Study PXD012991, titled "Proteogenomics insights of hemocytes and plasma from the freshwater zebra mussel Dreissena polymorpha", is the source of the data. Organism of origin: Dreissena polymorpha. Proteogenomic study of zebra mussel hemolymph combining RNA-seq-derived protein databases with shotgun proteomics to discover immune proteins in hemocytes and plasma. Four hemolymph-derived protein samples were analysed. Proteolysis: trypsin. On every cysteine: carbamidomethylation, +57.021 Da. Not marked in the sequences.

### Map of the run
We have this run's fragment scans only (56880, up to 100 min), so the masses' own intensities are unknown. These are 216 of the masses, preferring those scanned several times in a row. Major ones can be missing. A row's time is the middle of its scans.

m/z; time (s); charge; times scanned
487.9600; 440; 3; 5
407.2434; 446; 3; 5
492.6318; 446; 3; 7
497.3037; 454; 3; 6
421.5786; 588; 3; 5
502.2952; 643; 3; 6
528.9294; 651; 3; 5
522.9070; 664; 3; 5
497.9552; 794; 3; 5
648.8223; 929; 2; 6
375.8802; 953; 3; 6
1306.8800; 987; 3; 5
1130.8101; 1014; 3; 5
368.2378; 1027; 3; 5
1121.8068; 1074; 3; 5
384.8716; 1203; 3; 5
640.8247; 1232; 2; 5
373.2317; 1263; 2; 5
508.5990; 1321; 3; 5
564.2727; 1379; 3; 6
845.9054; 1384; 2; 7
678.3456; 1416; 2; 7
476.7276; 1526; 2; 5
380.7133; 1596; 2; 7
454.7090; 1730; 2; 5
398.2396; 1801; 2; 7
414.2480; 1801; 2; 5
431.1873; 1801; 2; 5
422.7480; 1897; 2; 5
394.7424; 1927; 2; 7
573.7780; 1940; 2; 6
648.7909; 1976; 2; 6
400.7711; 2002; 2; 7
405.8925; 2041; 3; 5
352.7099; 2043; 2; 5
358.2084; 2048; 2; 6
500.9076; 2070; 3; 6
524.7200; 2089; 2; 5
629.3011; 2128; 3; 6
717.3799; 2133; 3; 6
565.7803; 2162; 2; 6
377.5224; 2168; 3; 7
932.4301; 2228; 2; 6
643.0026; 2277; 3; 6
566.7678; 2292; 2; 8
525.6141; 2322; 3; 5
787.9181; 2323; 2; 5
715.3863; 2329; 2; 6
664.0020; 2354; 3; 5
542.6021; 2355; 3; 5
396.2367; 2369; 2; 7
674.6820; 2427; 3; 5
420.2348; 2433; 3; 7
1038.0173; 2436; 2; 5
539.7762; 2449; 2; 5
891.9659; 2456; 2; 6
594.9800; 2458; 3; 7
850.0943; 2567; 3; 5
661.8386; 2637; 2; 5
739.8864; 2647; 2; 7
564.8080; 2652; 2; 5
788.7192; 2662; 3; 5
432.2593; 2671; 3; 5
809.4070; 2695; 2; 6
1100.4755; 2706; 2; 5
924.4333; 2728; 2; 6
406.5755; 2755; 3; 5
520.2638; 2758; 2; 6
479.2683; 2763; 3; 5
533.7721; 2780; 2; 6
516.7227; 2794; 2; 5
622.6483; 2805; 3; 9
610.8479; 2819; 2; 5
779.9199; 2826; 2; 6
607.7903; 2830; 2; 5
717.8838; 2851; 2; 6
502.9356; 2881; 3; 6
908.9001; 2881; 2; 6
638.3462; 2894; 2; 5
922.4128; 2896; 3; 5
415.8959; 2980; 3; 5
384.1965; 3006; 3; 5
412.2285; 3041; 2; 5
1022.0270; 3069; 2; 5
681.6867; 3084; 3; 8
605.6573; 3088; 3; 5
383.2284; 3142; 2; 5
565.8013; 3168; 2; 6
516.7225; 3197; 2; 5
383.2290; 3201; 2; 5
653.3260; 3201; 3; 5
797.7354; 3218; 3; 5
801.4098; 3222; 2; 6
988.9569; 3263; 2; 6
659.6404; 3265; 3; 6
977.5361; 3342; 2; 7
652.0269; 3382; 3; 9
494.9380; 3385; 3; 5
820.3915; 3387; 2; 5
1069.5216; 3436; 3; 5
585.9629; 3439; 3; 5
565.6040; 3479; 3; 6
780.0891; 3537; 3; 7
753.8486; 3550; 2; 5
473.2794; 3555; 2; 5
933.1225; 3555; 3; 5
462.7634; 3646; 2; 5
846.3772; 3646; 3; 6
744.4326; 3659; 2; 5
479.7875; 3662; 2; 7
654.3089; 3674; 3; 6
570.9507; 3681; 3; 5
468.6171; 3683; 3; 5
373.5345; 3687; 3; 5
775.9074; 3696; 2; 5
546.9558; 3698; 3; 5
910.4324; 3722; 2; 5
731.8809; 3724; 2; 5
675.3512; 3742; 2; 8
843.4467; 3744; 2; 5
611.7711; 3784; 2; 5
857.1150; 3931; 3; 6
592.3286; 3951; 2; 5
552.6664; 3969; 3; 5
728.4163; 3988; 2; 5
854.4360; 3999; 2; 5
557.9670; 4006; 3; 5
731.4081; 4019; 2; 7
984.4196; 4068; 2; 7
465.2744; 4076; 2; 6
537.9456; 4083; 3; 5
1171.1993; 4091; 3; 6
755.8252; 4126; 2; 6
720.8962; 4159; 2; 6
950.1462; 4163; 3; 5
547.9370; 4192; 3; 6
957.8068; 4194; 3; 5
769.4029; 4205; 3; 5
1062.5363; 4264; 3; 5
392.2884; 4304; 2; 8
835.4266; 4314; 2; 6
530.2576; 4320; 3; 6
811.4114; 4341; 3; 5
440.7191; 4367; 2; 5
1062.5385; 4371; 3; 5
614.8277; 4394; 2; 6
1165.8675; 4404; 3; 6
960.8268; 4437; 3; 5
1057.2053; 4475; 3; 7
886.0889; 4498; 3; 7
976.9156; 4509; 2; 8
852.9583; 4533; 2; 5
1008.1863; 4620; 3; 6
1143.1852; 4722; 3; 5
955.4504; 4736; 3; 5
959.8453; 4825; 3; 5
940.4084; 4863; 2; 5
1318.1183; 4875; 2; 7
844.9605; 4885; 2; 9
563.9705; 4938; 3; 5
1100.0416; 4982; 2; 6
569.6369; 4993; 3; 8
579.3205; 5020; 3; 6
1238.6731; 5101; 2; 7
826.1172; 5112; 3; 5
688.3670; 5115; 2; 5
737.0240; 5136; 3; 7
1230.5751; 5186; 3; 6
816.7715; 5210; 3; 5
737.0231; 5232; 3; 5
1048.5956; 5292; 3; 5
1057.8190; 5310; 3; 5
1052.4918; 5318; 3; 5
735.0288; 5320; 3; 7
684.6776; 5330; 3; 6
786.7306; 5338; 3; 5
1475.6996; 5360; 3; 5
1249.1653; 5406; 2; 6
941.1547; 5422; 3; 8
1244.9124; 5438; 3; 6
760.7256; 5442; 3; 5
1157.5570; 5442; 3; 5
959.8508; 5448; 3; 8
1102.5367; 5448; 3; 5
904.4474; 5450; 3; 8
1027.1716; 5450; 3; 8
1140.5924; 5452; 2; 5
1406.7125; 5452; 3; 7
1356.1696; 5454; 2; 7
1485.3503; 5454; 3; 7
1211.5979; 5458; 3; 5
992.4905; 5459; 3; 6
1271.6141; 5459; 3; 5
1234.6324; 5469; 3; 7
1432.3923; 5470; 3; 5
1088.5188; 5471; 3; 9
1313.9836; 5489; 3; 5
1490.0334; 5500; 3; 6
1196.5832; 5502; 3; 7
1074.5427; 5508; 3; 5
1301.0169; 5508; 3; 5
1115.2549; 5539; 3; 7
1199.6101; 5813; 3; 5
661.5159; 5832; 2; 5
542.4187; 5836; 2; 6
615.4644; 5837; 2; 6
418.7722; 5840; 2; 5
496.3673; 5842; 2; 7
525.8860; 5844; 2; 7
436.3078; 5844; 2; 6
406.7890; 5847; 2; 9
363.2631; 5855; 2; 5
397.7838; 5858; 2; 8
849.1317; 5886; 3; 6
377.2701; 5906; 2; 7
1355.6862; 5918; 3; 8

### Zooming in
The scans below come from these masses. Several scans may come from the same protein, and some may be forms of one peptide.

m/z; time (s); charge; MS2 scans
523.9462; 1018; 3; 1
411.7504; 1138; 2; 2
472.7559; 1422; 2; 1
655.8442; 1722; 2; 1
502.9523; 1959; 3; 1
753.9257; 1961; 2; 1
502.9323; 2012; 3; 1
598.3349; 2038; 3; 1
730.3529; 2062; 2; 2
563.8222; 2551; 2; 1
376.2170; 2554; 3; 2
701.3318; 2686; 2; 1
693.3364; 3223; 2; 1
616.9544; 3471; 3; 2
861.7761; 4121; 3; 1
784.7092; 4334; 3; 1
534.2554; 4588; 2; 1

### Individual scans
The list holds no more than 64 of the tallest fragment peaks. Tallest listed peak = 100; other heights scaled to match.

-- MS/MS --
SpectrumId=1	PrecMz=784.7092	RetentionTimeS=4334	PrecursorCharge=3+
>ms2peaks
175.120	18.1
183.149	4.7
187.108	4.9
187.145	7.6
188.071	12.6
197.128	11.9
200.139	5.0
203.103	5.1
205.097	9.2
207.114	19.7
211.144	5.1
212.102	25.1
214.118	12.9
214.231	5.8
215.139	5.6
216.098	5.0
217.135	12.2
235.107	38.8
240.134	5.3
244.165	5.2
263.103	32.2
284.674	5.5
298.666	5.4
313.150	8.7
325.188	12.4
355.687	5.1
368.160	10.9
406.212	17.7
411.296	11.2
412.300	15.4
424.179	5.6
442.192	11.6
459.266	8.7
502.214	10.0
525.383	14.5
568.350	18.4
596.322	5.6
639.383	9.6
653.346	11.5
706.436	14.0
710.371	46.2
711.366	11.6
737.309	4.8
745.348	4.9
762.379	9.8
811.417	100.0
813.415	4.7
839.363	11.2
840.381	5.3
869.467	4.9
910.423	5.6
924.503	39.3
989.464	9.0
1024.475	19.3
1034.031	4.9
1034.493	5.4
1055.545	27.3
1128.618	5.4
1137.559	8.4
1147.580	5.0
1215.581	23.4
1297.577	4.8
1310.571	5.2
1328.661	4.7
Candidate: DFIKFDSGNLCMITGGHNLGR, 0.99
Protein: 40S ribosomal protein S4 (DPMN_049234, A0A9D4HLY9)
Annotated peaks: 175.120 -> y1, 459.266 -> y4, 596.322 -> y5, 298.666 -> y5++, 653.346 -> y6, 710.371 -> y7, 355.687 -> y7++, 811.417 -> y8, 406.212 -> y8++, 924.503 -> y9, 1055.545 -> y10, 1215.581 -> y11, 1328.661 -> y12, 263.103 -> b2, 910.423 -> b8, 1024.475 -> b9, 1137.559 -> b10, 1297.577 -> b11, 235.107 -> a2, 187.145 -> internal IT-CO, 197.128 -> internal IT-H2O, 215.139 -> internal IT, 216.098 -> internal TGG

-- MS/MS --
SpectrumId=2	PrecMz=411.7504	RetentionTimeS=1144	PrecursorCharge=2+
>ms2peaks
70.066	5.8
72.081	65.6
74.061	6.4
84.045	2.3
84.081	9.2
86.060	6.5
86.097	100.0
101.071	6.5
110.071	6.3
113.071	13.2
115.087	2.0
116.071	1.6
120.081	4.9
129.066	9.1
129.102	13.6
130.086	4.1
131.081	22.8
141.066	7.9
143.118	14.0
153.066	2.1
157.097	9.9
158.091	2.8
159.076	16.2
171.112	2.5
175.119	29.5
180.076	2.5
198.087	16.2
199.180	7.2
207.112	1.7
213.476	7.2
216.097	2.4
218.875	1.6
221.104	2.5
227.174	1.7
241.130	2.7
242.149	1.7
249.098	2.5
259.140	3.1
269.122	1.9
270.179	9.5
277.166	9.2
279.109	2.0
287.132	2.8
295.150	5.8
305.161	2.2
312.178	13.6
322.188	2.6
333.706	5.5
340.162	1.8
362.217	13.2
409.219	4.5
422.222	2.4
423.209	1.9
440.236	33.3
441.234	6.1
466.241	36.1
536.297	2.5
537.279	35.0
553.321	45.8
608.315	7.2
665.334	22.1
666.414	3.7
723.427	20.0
Candidate: VGIIQHR, 0.99
Protein: 40S ribosomal protein S4 (DPMN_049234, A0A9D4HLY9)
Annotated peaks: 175.119 -> y1, 312.178 -> y2, 440.236 -> y3, 553.321 -> y4, 277.166 -> y4++, 333.706 -> y5++, 723.427 -> y6, 362.217 -> y6++, 157.097 -> b2, 270.179 -> b3, 158.091 -> y1-NH3, 295.150 -> y2-NH3, 423.209 -> y3-NH3, 536.297 -> y4-NH3, 129.102 -> a2, 143.118 -> internal GI-CO, 171.112 -> internal GI, 199.180 -> internal II-CO, 227.174 -> internal II, 242.149 -> internal IQ, 72.081 -> immonium V, 84.045 -> immonium Q-NH3, 86.097 -> immonium L/I, 101.071 -> immonium Q, 110.071 -> immonium H
Further peaks fit a co-eluting peptide: GTGAAGSFR/2 at m/z 412.21, with 159.076 -> b2, 216.097 -> b3, 322.188 -> y2, 409.219 -> y3, 466.241 -> y4, 537.279 -> y5, 608.315 -> y6, 665.334 -> y7

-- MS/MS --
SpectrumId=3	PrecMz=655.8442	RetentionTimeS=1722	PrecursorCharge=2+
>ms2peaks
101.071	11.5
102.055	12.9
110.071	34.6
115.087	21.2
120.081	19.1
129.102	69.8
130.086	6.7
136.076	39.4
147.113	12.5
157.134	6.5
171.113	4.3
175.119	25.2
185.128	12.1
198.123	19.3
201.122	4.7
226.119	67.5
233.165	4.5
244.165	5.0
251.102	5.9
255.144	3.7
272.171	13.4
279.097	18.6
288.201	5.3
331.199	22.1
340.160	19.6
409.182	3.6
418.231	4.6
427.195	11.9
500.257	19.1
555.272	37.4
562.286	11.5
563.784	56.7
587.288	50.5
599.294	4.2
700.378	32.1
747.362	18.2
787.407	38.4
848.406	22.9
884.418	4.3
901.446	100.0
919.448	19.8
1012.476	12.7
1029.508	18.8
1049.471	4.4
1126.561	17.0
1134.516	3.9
Candidate: IAPQNSLSGGNPR, 0.99
Protein: NOT2/NOT3/NOT5 C-terminal domain-containing protein (DPMN_180986, A0A9D4I4W2)
Annotated peaks: 175.119 -> y1, 272.171 -> y2, 500.257 -> y5, 587.288 -> y6, 700.378 -> y7, 787.407 -> y8, 901.446 -> y9, 1029.508 -> y10, 1126.561 -> y11, 563.784 -> y11++, 599.294 -> y12++, 185.128 -> b2, 255.144 -> y2-NH3, 884.418 -> y9-NH3, 1012.476 -> y10-NH3, 555.272 -> y11-NH3++, 157.134 -> a2, 198.123 -> internal PQ-CO, 201.122 -> internal SL, 226.119 -> internal PQ, 340.160 -> internal PQN, 427.195 -> internal PQNS, 101.071 -> immonium Q

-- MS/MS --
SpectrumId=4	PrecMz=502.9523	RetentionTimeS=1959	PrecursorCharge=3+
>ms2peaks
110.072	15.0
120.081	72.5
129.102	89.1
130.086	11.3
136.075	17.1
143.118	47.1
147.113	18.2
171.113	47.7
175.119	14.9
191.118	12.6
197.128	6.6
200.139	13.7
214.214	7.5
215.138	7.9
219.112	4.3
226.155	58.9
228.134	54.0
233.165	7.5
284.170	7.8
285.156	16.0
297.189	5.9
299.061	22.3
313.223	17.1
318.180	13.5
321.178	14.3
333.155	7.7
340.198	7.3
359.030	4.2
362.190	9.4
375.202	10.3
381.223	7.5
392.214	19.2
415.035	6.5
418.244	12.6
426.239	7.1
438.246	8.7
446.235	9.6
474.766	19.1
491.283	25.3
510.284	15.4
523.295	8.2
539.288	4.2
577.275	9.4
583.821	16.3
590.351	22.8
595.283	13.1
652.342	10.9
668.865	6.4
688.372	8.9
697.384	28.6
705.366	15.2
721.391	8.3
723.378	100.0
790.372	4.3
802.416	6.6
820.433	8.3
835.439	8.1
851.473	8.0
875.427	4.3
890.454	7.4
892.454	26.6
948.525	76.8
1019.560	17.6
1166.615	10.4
Candidate: LGGIFAPKPSTGPHK, 0.99
Protein: 40S ribosomal protein S4 (DPMN_049234, A0A9D4HLY9)
Annotated peaks: 147.113 -> y1, 284.170 -> y2, 381.223 -> y3, 191.118 -> y3++, 438.246 -> y4, 539.288 -> y5, 723.378 -> y7, 362.190 -> y7++, 851.473 -> y8, 426.239 -> y8++, 948.525 -> y9, 474.766 -> y9++, 1019.560 -> y10, 510.284 -> y10++, 583.821 -> y11++, 668.865 -> y13++, 697.384 -> y14++, 171.113 -> b2, 228.134 -> b3, 129.102 -> y1-H2O, 130.086 -> y1-NH3, 705.366 -> y7-H2O, 688.372 -> y14-H2O++, 143.118 -> a2, 200.139 -> a3, 219.112 -> internal FA, 226.155 -> internal PK, 318.180 -> internal GIF, 375.202 -> internal GGIF, 577.275 -> internal PSTGPH, 110.072 -> immonium H, 120.081 -> immonium F

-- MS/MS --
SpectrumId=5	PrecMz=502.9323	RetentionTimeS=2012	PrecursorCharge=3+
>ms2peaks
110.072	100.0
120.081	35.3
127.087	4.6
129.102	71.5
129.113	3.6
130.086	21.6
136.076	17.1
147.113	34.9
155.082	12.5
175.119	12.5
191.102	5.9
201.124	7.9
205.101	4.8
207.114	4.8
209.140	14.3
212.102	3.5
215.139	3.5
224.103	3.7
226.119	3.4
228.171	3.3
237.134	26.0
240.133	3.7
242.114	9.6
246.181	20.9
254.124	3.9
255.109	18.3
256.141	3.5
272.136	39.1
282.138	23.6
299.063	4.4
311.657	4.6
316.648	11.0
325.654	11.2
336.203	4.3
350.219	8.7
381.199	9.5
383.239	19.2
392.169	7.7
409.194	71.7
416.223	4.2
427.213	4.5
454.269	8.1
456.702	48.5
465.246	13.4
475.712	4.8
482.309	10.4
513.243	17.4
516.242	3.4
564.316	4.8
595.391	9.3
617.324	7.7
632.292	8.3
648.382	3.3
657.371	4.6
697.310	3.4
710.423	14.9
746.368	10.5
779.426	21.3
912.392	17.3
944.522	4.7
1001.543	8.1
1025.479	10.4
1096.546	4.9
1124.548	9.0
Candidate: DRHPGSFDIVHVK, 0.99
Protein: 40S ribosomal protein S4 (DPMN_049234, A0A9D4HLY9)
Annotated peaks: 147.113 -> y1, 246.181 -> y2, 383.239 -> y3, 482.309 -> y4, 595.391 -> y5, 710.423 -> y6, 944.522 -> y8, 1001.543 -> y9, 272.136 -> b2, 409.194 -> b3, 205.101 -> b3++, 282.138 -> b5++, 325.654 -> b6++, 912.392 -> b8, 456.702 -> b8++, 1025.479 -> b9, 513.243 -> b9++, 1124.548 -> b10, 129.102 -> y1-H2O, 130.086 -> y1-NH3, 228.171 -> y2-H2O, 254.124 -> b2-H2O, 255.109 -> b2-NH3, 392.169 -> b3-NH3, 632.292 -> b6-H2O, 316.648 -> b6-H2O++, 381.199 -> a3, 1096.546 -> a10, 127.087 -> internal PG-CO, 155.082 -> internal PG, 209.140 -> internal VH-CO, 224.103 -> internal PGS-H2O, 237.134 -> internal VH, 242.114 -> internal PGS, 336.203 -> internal VHV, 350.219 -> internal IVH, 465.246 -> internal DIVH, 110.072 -> immonium H, 120.081 -> immonium F, 129.113 -> immonium R

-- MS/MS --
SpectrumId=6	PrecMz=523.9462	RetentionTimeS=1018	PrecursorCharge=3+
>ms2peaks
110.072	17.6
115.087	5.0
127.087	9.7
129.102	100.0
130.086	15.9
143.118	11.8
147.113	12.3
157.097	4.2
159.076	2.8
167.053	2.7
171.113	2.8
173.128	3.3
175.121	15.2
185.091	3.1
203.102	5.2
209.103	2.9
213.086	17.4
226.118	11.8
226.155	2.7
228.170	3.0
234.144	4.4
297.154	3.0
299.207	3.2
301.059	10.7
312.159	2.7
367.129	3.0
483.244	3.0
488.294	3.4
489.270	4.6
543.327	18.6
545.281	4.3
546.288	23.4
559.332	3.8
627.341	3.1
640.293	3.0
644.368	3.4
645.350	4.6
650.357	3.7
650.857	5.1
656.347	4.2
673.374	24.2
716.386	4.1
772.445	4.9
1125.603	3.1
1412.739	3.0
Candidate: TTNKPSPQAVGPSASK, 0.99
Protein: Uncharacterized protein (DPMN_093801, A0A9D4L6F1)
Annotated peaks: 147.113 -> y1, 234.144 -> y2, 489.270 -> y5, 546.288 -> y6, 645.350 -> y7, 716.386 -> y8, 1125.603 -> y12, 627.341 -> y13++, 203.102 -> b2, 129.102 -> y1-H2O, 130.086 -> y1-NH3, 185.091 -> b2-H2O, 297.154 -> internal PQA

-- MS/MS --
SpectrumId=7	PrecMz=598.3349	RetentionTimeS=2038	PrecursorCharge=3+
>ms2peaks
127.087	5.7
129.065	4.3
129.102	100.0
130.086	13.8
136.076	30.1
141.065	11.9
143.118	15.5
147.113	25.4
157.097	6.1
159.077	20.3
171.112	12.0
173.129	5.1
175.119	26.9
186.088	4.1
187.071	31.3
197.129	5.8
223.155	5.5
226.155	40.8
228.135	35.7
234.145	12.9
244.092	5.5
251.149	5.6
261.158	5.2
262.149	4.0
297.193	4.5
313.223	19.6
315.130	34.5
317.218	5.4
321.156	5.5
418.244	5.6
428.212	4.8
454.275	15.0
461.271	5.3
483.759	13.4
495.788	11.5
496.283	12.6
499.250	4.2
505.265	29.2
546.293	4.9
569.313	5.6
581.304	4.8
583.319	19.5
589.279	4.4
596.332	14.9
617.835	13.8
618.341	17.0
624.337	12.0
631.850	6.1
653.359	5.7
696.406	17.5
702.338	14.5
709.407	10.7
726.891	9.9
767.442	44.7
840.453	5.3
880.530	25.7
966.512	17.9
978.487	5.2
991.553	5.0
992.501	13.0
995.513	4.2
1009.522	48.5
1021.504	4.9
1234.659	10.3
Candidate: LGGIFAPK[+43.0058]PSTGPHKSR, 0.40; LGGIFAPKPSTGPHK[+43.0058]SR, 0.25
The fragments leave the site open.
Protein: 40S ribosomal protein S4 (DPMN_049234, A0A9D4HLY9), if the peptide is right
Annotated peaks (first sequence): 175.119 -> y1, 262.149 -> y2, 966.512 -> y9, 483.759 -> y9++, 569.313 -> y10++, 1234.659 -> y11, 617.835 -> y11++, 653.359 -> y12++, 726.891 -> y13++, 840.453 -> y16++, 171.112 -> b2, 228.135 -> b3, 143.118 -> a2, 618.341 -> y11++ isotope

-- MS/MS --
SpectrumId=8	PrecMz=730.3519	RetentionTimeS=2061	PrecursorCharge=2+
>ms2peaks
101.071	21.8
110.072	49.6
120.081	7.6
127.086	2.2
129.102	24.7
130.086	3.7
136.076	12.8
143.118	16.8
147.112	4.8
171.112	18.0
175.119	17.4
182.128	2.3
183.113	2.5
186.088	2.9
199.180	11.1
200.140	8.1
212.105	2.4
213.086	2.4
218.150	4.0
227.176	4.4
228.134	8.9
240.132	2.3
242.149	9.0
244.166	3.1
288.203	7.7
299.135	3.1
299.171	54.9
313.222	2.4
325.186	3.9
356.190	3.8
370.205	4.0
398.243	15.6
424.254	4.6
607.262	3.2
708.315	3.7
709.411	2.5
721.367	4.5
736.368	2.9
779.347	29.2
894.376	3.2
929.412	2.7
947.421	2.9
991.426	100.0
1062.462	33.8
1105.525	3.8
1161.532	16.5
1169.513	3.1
Candidate: GIQVAPDATGNTCR, 0.99
Protein: NOT2/NOT3/NOT5 C-terminal domain-containing protein (DPMN_180986, A0A9D4I4W2)
Annotated peaks: 175.119 -> y1, 607.262 -> y5, 708.315 -> y6, 779.347 -> y7, 894.376 -> y8, 991.426 -> y9, 1062.462 -> y10, 1161.532 -> y11, 171.112 -> b2, 299.171 -> b3, 398.243 -> b4, 143.118 -> a2, 200.140 -> internal QV-CO, 213.086 -> internal PD, 228.134 -> internal QV, 242.149 -> internal IQ, 101.071 -> immonium Q

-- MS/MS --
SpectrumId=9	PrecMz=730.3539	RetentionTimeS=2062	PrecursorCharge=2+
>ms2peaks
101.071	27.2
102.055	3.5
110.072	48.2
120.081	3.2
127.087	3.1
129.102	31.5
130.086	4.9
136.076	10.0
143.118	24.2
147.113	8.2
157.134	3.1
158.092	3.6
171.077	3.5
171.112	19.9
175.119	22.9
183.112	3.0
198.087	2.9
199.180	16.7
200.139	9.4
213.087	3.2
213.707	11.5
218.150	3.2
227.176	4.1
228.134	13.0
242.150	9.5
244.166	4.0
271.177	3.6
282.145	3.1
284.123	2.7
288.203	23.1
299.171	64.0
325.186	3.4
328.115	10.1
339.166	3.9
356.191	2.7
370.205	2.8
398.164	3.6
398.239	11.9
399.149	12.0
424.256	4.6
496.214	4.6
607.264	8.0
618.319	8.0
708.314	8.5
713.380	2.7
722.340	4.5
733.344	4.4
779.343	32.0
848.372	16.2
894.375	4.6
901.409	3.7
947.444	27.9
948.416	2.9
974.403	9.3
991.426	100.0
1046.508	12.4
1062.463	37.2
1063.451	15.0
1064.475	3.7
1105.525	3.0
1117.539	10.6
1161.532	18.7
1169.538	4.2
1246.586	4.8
The same precursor as scan 8 and at about the same time. Shared peaks include scan 8's y1, y5, y6, y7, y8, y9, y10 and y11.
Candidate: GIQVAPDATGNTCR, 0.99
Protein: NOT2/NOT3/NOT5 C-terminal domain-containing protein (DPMN_180986, A0A9D4I4W2)
Annotated peaks: 175.119 -> y1, 607.264 -> y5, 708.314 -> y6, 779.343 -> y7, 894.375 -> y8, 991.426 -> y9, 496.214 -> y9++, 1062.463 -> y10, 1161.532 -> y11, 171.112 -> b2, 299.171 -> b3, 398.239 -> b4, 158.092 -> y1-NH3, 974.403 -> y9-NH3, 282.145 -> b3-NH3, 143.118 -> a2, 271.177 -> a3, 200.139 -> internal QV-CO, 213.087 -> internal PD, 228.134 -> internal QV, 242.150 -> internal IQ, 284.123 -> internal APD, 101.071 -> immonium Q

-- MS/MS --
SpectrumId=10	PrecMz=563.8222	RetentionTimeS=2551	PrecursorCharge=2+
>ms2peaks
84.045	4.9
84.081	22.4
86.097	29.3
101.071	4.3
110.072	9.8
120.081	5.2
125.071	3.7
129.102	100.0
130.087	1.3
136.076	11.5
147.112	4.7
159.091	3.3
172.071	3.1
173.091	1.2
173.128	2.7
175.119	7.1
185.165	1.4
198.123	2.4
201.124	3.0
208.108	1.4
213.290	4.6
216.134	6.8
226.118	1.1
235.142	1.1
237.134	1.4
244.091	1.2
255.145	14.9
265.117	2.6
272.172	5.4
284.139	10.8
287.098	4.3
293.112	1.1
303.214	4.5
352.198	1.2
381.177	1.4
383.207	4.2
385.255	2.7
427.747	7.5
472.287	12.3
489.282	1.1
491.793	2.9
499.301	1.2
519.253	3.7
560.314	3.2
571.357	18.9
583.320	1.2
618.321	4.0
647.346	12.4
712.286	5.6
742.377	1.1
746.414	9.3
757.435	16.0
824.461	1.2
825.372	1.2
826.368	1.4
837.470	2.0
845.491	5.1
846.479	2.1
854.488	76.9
Candidate: GSKPWVSLPR, 0.99
Protein: 40S ribosomal protein S4 (DPMN_049234, A0A9D4HLY9)
Annotated peaks: 175.119 -> y1, 272.172 -> y2, 385.255 -> y3, 472.287 -> y4, 571.357 -> y5, 757.435 -> y6, 854.488 -> y7, 427.747 -> y7++, 491.793 -> y8++, 255.145 -> b3-H2O, 352.198 -> b4-H2O, 173.128 -> internal SL-CO, 198.123 -> internal SK-H2O, 201.124 -> internal SL, 216.134 -> internal SK, 284.139 -> internal PW, 383.207 -> internal PWV, 583.320 -> internal PWVSL, 84.081 -> immonium K-NH3, 86.097 -> immonium L/I, 159.091 -> immonium W

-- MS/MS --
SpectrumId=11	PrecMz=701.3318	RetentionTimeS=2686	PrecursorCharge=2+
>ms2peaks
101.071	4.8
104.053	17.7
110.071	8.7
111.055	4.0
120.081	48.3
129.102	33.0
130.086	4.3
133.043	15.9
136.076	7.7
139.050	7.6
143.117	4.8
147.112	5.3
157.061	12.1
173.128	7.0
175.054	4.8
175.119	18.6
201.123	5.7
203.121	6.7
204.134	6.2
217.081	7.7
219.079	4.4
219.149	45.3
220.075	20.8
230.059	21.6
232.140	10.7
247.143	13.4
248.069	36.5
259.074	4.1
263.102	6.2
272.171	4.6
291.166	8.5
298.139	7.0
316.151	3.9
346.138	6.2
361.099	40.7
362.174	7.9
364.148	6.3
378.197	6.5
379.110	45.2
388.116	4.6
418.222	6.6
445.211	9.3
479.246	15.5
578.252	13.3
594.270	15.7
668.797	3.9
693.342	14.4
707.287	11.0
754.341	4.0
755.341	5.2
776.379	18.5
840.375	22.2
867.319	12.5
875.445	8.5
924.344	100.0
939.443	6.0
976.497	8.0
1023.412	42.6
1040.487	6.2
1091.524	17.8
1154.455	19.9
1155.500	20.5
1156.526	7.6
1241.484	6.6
Candidate: VFDTVM[+15.9949]VDTSSGK, 0.99
Protein: 40S ribosomal protein S4 (DPMN_049234, A0A9D4HLY9)
Annotated peaks: 147.112 -> y1, 204.134 -> y2, 291.166 -> y3, 378.197 -> y4, 479.246 -> y5, 594.270 -> y6, 693.342 -> y7, 840.375 -> y8, 939.443 -> y9, 1040.487 -> y10, 247.143 -> b2, 362.174 -> b3, 129.102 -> y1-H2O, 130.086 -> y1-NH3, 776.379 -> y8-CH4SO, 875.445 -> y9-CH4SO, 976.497 -> y10-CH4SO, 1091.524 -> y11-CH4SO, 445.211 -> b4-H2O, 219.149 -> a2, 298.139 -> internal DTV-H2O, 316.151 -> internal DTV, 346.138 -> internal FDT-H2O, 364.148 -> internal FDT, 104.053 -> immonium M, 120.081 -> immonium F

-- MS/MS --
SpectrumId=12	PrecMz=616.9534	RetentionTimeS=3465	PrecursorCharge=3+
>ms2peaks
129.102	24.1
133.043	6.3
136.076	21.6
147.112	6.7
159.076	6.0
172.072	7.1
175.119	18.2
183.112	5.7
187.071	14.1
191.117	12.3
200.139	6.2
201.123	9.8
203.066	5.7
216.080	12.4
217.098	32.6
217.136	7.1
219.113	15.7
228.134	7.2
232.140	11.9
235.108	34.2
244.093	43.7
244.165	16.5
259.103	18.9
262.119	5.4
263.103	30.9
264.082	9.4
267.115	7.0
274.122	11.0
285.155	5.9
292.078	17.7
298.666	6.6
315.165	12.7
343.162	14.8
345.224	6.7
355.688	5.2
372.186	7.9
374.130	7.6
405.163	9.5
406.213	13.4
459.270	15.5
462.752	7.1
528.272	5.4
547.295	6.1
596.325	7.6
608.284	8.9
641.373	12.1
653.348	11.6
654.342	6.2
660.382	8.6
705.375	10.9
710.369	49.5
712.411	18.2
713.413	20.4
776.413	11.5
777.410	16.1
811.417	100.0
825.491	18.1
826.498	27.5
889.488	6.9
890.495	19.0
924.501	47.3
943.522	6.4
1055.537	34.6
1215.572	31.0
Relative to scan 1, the neutral mass is about 503.27 Da lighter. The peaks in common include that scan's y6, y7, y7++, y8, y8++, y9, y10 and y11.
Candidate: FDSGNLCMITGGHNLGR, 0.99
Protein: 40S ribosomal protein S4 (DPMN_049234, A0A9D4HLY9)
Annotated peaks: 175.119 -> y1, 232.140 -> y2, 345.224 -> y3, 459.270 -> y4, 596.325 -> y5, 298.666 -> y5++, 653.348 -> y6, 710.369 -> y7, 355.688 -> y7++, 811.417 -> y8, 406.213 -> y8++, 924.501 -> y9, 462.752 -> y9++, 1055.537 -> y10, 528.272 -> y10++, 1215.572 -> y11, 608.284 -> y11++, 263.103 -> b2, 235.108 -> a2, 159.076 -> internal TG, 172.072 -> internal GN, 200.139 -> internal NL-CO, 203.066 -> internal DS, 228.134 -> internal NL, 259.103 -> internal SGN, 264.082 -> internal CM-CO, 274.122 -> internal LC, 285.155 -> internal GNL, 292.078 -> internal CM, 372.186 -> internal SGNL, 374.130 -> internal DSGN, 405.163 -> internal LCM, 133.043 -> immonium C(cam)

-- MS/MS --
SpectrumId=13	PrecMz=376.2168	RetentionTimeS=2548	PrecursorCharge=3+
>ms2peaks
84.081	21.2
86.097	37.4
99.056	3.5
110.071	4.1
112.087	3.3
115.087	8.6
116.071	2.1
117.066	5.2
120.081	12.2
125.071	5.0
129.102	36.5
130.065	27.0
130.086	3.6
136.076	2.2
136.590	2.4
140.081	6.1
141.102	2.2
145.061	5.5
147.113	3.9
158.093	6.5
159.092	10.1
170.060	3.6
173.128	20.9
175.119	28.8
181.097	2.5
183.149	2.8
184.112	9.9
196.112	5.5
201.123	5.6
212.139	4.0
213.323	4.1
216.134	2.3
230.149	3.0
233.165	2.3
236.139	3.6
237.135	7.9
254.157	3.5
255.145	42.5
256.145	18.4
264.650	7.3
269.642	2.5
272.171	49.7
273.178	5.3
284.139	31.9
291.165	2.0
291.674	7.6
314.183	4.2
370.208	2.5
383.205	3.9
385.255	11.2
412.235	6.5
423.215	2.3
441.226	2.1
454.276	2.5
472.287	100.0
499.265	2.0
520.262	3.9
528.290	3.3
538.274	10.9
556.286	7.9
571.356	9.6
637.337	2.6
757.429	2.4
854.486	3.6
The same neutral mass as scan 10, at another charge and at about the same time. Shared peaks include that scan's y1, y2, y3, y4, y5, y6 and y7.
Candidate: GSKPWVSLPR, 0.99
Protein: 40S ribosomal protein S4 (DPMN_049234, A0A9D4HLY9)
Annotated peaks: 175.119 -> y1, 272.171 -> y2, 136.590 -> y2++, 385.255 -> y3, 472.287 -> y4, 571.356 -> y5, 757.429 -> y6, 854.486 -> y7, 145.061 -> b2, 370.208 -> b4, 556.286 -> b5, 158.093 -> y1-NH3, 454.276 -> y4-H2O, 255.145 -> b3-H2O, 538.274 -> b5-H2O, 269.642 -> b5-H2O++, 117.066 -> a2, 528.290 -> a5, 173.128 -> internal SL-CO, 201.123 -> internal SL, 216.134 -> internal SK, 256.145 -> internal PW-CO, 284.139 -> internal PW, 383.205 -> internal PWV, 412.235 -> internal KPW, 499.265 -> internal SKPW, 84.081 -> immonium K-NH3, 86.097 -> immonium L/I, 112.087 -> immonium R-NH3, 159.092 -> immonium W

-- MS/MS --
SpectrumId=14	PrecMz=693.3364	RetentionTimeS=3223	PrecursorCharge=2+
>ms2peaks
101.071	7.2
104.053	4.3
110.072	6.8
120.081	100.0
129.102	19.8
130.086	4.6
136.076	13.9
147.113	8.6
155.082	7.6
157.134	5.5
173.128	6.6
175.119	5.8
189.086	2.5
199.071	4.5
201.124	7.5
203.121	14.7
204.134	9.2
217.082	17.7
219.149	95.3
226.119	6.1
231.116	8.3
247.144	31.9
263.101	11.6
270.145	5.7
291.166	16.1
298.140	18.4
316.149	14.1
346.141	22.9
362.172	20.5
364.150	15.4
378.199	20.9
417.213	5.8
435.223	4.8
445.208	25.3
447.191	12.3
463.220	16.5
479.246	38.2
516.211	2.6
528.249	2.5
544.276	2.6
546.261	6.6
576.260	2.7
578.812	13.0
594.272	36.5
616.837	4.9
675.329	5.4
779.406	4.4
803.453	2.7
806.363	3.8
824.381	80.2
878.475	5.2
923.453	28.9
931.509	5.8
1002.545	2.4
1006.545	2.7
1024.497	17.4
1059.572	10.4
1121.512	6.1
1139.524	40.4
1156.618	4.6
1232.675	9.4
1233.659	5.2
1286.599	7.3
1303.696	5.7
Compared with scan 11, this peptide measures about 15.99 Da lighter. Recurring here: that scan's b2, b3, y1, y2, y3, y4, y5 and y6. Shifted by that mass: that scan's y8 to 824.381, y9 to 923.453, y10 to 1024.497.
Candidate: VFDTVMVDTSSGK, 0.99
Protein: 40S ribosomal protein S4 (DPMN_049234, A0A9D4HLY9)
Annotated peaks: 147.113 -> y1, 204.134 -> y2, 291.166 -> y3, 378.199 -> y4, 479.246 -> y5, 594.272 -> y6, 824.381 -> y8, 923.453 -> y9, 1024.497 -> y10, 1139.524 -> y11, 1286.599 -> y12, 247.144 -> b2, 362.172 -> b3, 463.220 -> b4, 129.102 -> y1-H2O, 130.086 -> y1-NH3, 576.260 -> y6-H2O, 806.363 -> y8-H2O, 1121.512 -> y11-H2O, 445.208 -> b4-H2O, 544.276 -> b5-H2O, 219.149 -> a2, 435.223 -> a4, 173.128 -> internal TV-CO, 189.086 -> internal TS, 199.071 -> internal DT-H2O, 201.124 -> internal TV, 217.082 -> internal DT, 263.101 -> internal FD, 298.140 -> internal DTV-H2O, 316.149 -> internal DTV, 346.141 -> internal MVD, 364.150 -> internal FDT, 447.191 -> internal DTVM, 104.053 -> immonium M, 120.081 -> immonium F
Further peaks fit a co-eluting peptide: MVPGAGATEIELAK/2 at m/z 693.87, with 231.116 -> b2, 803.453 -> y7, 931.509 -> y9, 1002.545 -> y10, 1059.572 -> y11, 1156.618 -> y12

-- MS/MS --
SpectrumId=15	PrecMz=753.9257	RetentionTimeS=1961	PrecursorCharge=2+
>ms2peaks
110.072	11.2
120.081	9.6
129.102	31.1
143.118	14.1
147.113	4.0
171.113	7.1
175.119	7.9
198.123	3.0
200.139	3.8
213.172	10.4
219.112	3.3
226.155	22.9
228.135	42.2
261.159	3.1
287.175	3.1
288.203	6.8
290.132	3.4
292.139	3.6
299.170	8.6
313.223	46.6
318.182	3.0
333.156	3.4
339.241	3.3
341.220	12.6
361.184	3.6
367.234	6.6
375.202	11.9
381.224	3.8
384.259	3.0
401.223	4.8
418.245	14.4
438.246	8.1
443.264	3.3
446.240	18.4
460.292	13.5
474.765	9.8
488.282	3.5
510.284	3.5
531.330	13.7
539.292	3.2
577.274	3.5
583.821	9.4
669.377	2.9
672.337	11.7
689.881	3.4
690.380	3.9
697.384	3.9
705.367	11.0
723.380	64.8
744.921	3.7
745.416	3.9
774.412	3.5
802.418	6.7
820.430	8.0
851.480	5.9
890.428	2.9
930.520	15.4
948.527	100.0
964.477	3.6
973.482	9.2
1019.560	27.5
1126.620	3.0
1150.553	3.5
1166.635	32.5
Same neutral mass as scan 4, at another charge and at about the same time. The peaks in common include scan 4's y7, y8, y9, y9++, y10, y10++, y11++ and y14++.
Candidate: LGGIFAPKPSTGPHK, 0.99
Protein: 40S ribosomal protein S4 (DPMN_049234, A0A9D4HLY9)
Annotated peaks: 147.113 -> y1, 381.224 -> y3, 438.246 -> y4, 539.292 -> y5, 723.380 -> y7, 851.480 -> y8, 948.527 -> y9, 474.765 -> y9++, 1019.560 -> y10, 510.284 -> y10++, 1166.635 -> y11, 583.821 -> y11++, 697.384 -> y14++, 171.113 -> b2, 228.135 -> b3, 341.220 -> b4, 488.282 -> b5, 1126.620 -> b12, 129.102 -> y1-H2O, 705.367 -> y7-H2O, 930.520 -> y9-H2O, 143.118 -> a2, 200.139 -> a3, 313.223 -> a4, 460.292 -> a5, 744.921 -> parent-H2O++, 745.416 -> parent-NH3++, 219.112 -> internal FA, 226.155 -> internal PK, 261.159 -> internal IF, 292.139 -> internal GPH, 318.182 -> internal GIF, 375.202 -> internal GGIF, 577.274 -> internal PSTGPH, 110.072 -> immonium H, 120.081 -> immonium F

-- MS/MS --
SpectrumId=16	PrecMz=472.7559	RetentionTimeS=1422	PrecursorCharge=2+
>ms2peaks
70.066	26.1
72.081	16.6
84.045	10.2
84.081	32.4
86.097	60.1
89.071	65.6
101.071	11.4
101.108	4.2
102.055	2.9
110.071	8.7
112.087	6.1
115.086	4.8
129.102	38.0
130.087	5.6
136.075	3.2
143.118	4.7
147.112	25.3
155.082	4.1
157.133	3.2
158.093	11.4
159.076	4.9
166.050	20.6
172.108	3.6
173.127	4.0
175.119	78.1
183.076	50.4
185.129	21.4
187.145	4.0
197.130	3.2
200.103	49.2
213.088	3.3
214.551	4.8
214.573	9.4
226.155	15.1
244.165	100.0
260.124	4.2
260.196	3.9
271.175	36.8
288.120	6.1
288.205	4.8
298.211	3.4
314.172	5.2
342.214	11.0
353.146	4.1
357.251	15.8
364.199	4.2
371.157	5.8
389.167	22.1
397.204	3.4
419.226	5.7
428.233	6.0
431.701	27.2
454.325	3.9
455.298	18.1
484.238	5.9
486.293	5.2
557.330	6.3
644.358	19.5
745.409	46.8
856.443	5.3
Candidate: AQTSAELPK, 0.99
Protein: Uncharacterized protein (DPMN_093801, A0A9D4L6F1)
Annotated peaks: 147.112 -> y1, 244.165 -> y2, 357.251 -> y3, 486.293 -> y4, 557.330 -> y5, 644.358 -> y6, 745.409 -> y7, 200.103 -> b2, 129.102 -> y1-H2O, 130.087 -> y1-NH3, 226.155 -> y2-H2O, 314.172 -> y6-NH3++, 364.199 -> y7-H2O++, 856.443 -> y8-NH3, 428.233 -> y8-H2O++, 183.076 -> b2-NH3, 371.157 -> b4-NH3, 172.108 -> a2, 159.076 -> internal SA, 260.124 -> internal TSA, 288.120 -> internal SAE, 389.167 -> internal TSAE, 70.066 -> immonium P, 84.045 -> immonium E-H2O, 84.081 -> immonium K-NH3, 86.097 -> immonium L/I, 101.071 -> immonium Q, 101.108 -> immonium K, 102.055 -> immonium E

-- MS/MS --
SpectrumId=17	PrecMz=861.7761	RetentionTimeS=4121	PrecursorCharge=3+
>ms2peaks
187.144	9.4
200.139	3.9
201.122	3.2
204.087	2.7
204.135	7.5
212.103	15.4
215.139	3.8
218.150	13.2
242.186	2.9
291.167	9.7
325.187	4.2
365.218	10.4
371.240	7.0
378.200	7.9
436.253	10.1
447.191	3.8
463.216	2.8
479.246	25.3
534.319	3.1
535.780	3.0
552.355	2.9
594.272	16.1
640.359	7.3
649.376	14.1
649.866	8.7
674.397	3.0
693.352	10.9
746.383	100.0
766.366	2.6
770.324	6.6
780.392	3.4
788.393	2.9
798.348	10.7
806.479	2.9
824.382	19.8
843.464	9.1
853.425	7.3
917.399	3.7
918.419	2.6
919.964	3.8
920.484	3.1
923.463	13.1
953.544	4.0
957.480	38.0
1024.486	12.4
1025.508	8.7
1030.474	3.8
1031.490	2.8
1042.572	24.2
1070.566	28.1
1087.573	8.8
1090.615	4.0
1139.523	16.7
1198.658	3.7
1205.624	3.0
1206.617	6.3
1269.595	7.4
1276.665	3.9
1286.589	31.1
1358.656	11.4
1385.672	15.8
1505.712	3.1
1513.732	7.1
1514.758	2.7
Against scan 14, the neutral mass is about 1197.65 Da heavier. The peaks in common include scan 14's y4, y5, y6, y8, y9, y10, y11 and y12.
Candidate: TIRYPDPNIKVFDTVMVDTSSGK, 0.99
Protein: 40S ribosomal protein S4 (DPMN_049234, A0A9D4HLY9)
Annotated peaks: 204.135 -> y2, 291.167 -> y3, 378.200 -> y4, 479.246 -> y5, 594.272 -> y6, 693.352 -> y7, 824.382 -> y8, 923.463 -> y9, 1024.486 -> y10, 1139.523 -> y11, 1286.589 -> y12, 1385.672 -> y13, 1025.508 -> y19++, 215.139 -> b2, 371.240 -> b3, 746.383 -> b6, 957.480 -> b8, 1070.566 -> b9, 535.780 -> b9++, 1198.658 -> b10, 649.376 -> b11++, 640.359 -> b11-H2O++, 187.144 -> a2, 1042.572 -> a9, 201.122 -> internal TV, 212.103 -> internal PN, 242.186 -> internal IK, 325.187 -> internal PNI, 447.191 -> internal DTVM, 463.216 -> internal VFDT, 552.355 -> internal PNIKV

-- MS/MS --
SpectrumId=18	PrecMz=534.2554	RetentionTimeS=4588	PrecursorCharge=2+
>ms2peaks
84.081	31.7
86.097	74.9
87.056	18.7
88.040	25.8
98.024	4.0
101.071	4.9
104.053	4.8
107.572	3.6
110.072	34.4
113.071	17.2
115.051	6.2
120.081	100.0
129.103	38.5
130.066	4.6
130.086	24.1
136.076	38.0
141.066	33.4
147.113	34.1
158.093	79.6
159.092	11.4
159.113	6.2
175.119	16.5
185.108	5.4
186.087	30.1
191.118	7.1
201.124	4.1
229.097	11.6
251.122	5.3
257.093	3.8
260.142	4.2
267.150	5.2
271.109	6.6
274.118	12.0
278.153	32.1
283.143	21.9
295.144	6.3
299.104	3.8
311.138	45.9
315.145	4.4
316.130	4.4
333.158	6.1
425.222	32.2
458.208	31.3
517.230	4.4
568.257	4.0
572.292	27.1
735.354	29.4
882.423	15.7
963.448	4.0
Candidate: NAFYFFMK, 0.99
Protein: HMG box domain-containing protein (DPMN_118337, A0A9D4JNE9)
Annotated peaks: 147.113 -> y1, 278.153 -> y2, 425.222 -> y3, 572.292 -> y4, 735.354 -> y5, 882.423 -> y6, 186.087 -> b2, 333.158 -> b3, 129.103 -> y1-H2O, 130.086 -> y1-NH3, 260.142 -> y2-H2O, 315.145 -> b3-H2O, 316.130 -> b3-NH3, 87.056 -> a1, 158.093 -> a2, 267.150 -> internal FF-CO, 283.143 -> internal FY-CO, 295.144 -> internal FF, 311.138 -> internal FY, 458.208 -> internal FYF, 84.081 -> immonium K-NH3, 104.053 -> immonium M, 120.081 -> immonium F, 136.076 -> immonium Y

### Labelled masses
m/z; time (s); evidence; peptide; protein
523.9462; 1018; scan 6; TTNKPSPQAVGPSASK; Uncharacterized protein (A0A9D4L6F1)
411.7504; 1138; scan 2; VGIIQHR; 40S ribosomal protein S4 (A0A9D4HLY9)
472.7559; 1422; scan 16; AQTSAELPK; Uncharacterized protein (A0A9D4L6F1)
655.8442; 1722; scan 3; IAPQNSLSGGNPR; NOT2/NOT3/NOT5 C-terminal domain-containing protein (A0A9D4I4W2)
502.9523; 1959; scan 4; LGGIFAPKPSTGPHK; 40S ribosomal protein S4 (A0A9D4HLY9)
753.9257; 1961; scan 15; LGGIFAPKPSTGPHK; 40S ribosomal protein S4 (A0A9D4HLY9)
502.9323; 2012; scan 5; DRHPGSFDIVHVK; 40S ribosomal protein S4 (A0A9D4HLY9)
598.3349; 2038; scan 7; LGGIFAPK[+43.0058]PSTGPHKSR (only a guess); 40S ribosomal protein S4 (A0A9D4HLY9), if the peptide is right
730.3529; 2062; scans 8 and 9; GIQVAPDATGNTCR; NOT2/NOT3/NOT5 C-terminal domain-containing protein (A0A9D4I4W2)
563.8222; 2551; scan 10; GSKPWVSLPR; 40S ribosomal protein S4 (A0A9D4HLY9)
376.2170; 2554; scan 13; GSKPWVSLPR; 40S ribosomal protein S4 (A0A9D4HLY9)
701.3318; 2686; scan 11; VFDTVM[+15.9949]VDTSSGK; 40S ribosomal protein S4 (A0A9D4HLY9)
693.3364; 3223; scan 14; VFDTVMVDTSSGK; 40S ribosomal protein S4 (A0A9D4HLY9)
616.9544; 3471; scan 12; FDSGNLCMITGGHNLGR; 40S ribosomal protein S4 (A0A9D4HLY9)
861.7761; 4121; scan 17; TIRYPDPNIKVFDTVMVDTSSGK; 40S ribosomal protein S4 (A0A9D4HLY9)
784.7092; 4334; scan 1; DFIKFDSGNLCMITGGHNLGR; 40S ribosomal protein S4 (A0A9D4HLY9)
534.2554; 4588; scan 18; NAFYFFMK; HMG box domain-containing protein (A0A9D4JNE9)

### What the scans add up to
- Scans 1, 2, 4, 5, 10, 11, 12, 13, 14, 15 and 17: 8 peptides of 40S ribosomal protein S4 (DPMN_049234, A0A9D4HLY9). These scans cover residues 24-38, 147-169, 172-212 and 232-241 of its 262 residues. Scan 7 may belong here too.
- Scans 3, 8 and 9: 2 peptides of NOT2/NOT3/NOT5 C-terminal domain-containing protein (DPMN_180986, A0A9D4I4W2). These scans cover residues 287-299 and 386-399 of its 600 residues.
- Scans 6 and 16: 2 peptides of Uncharacterized protein (DPMN_093801, A0A9D4L6F1). These scans cover residues 2-26 of its 101 residues.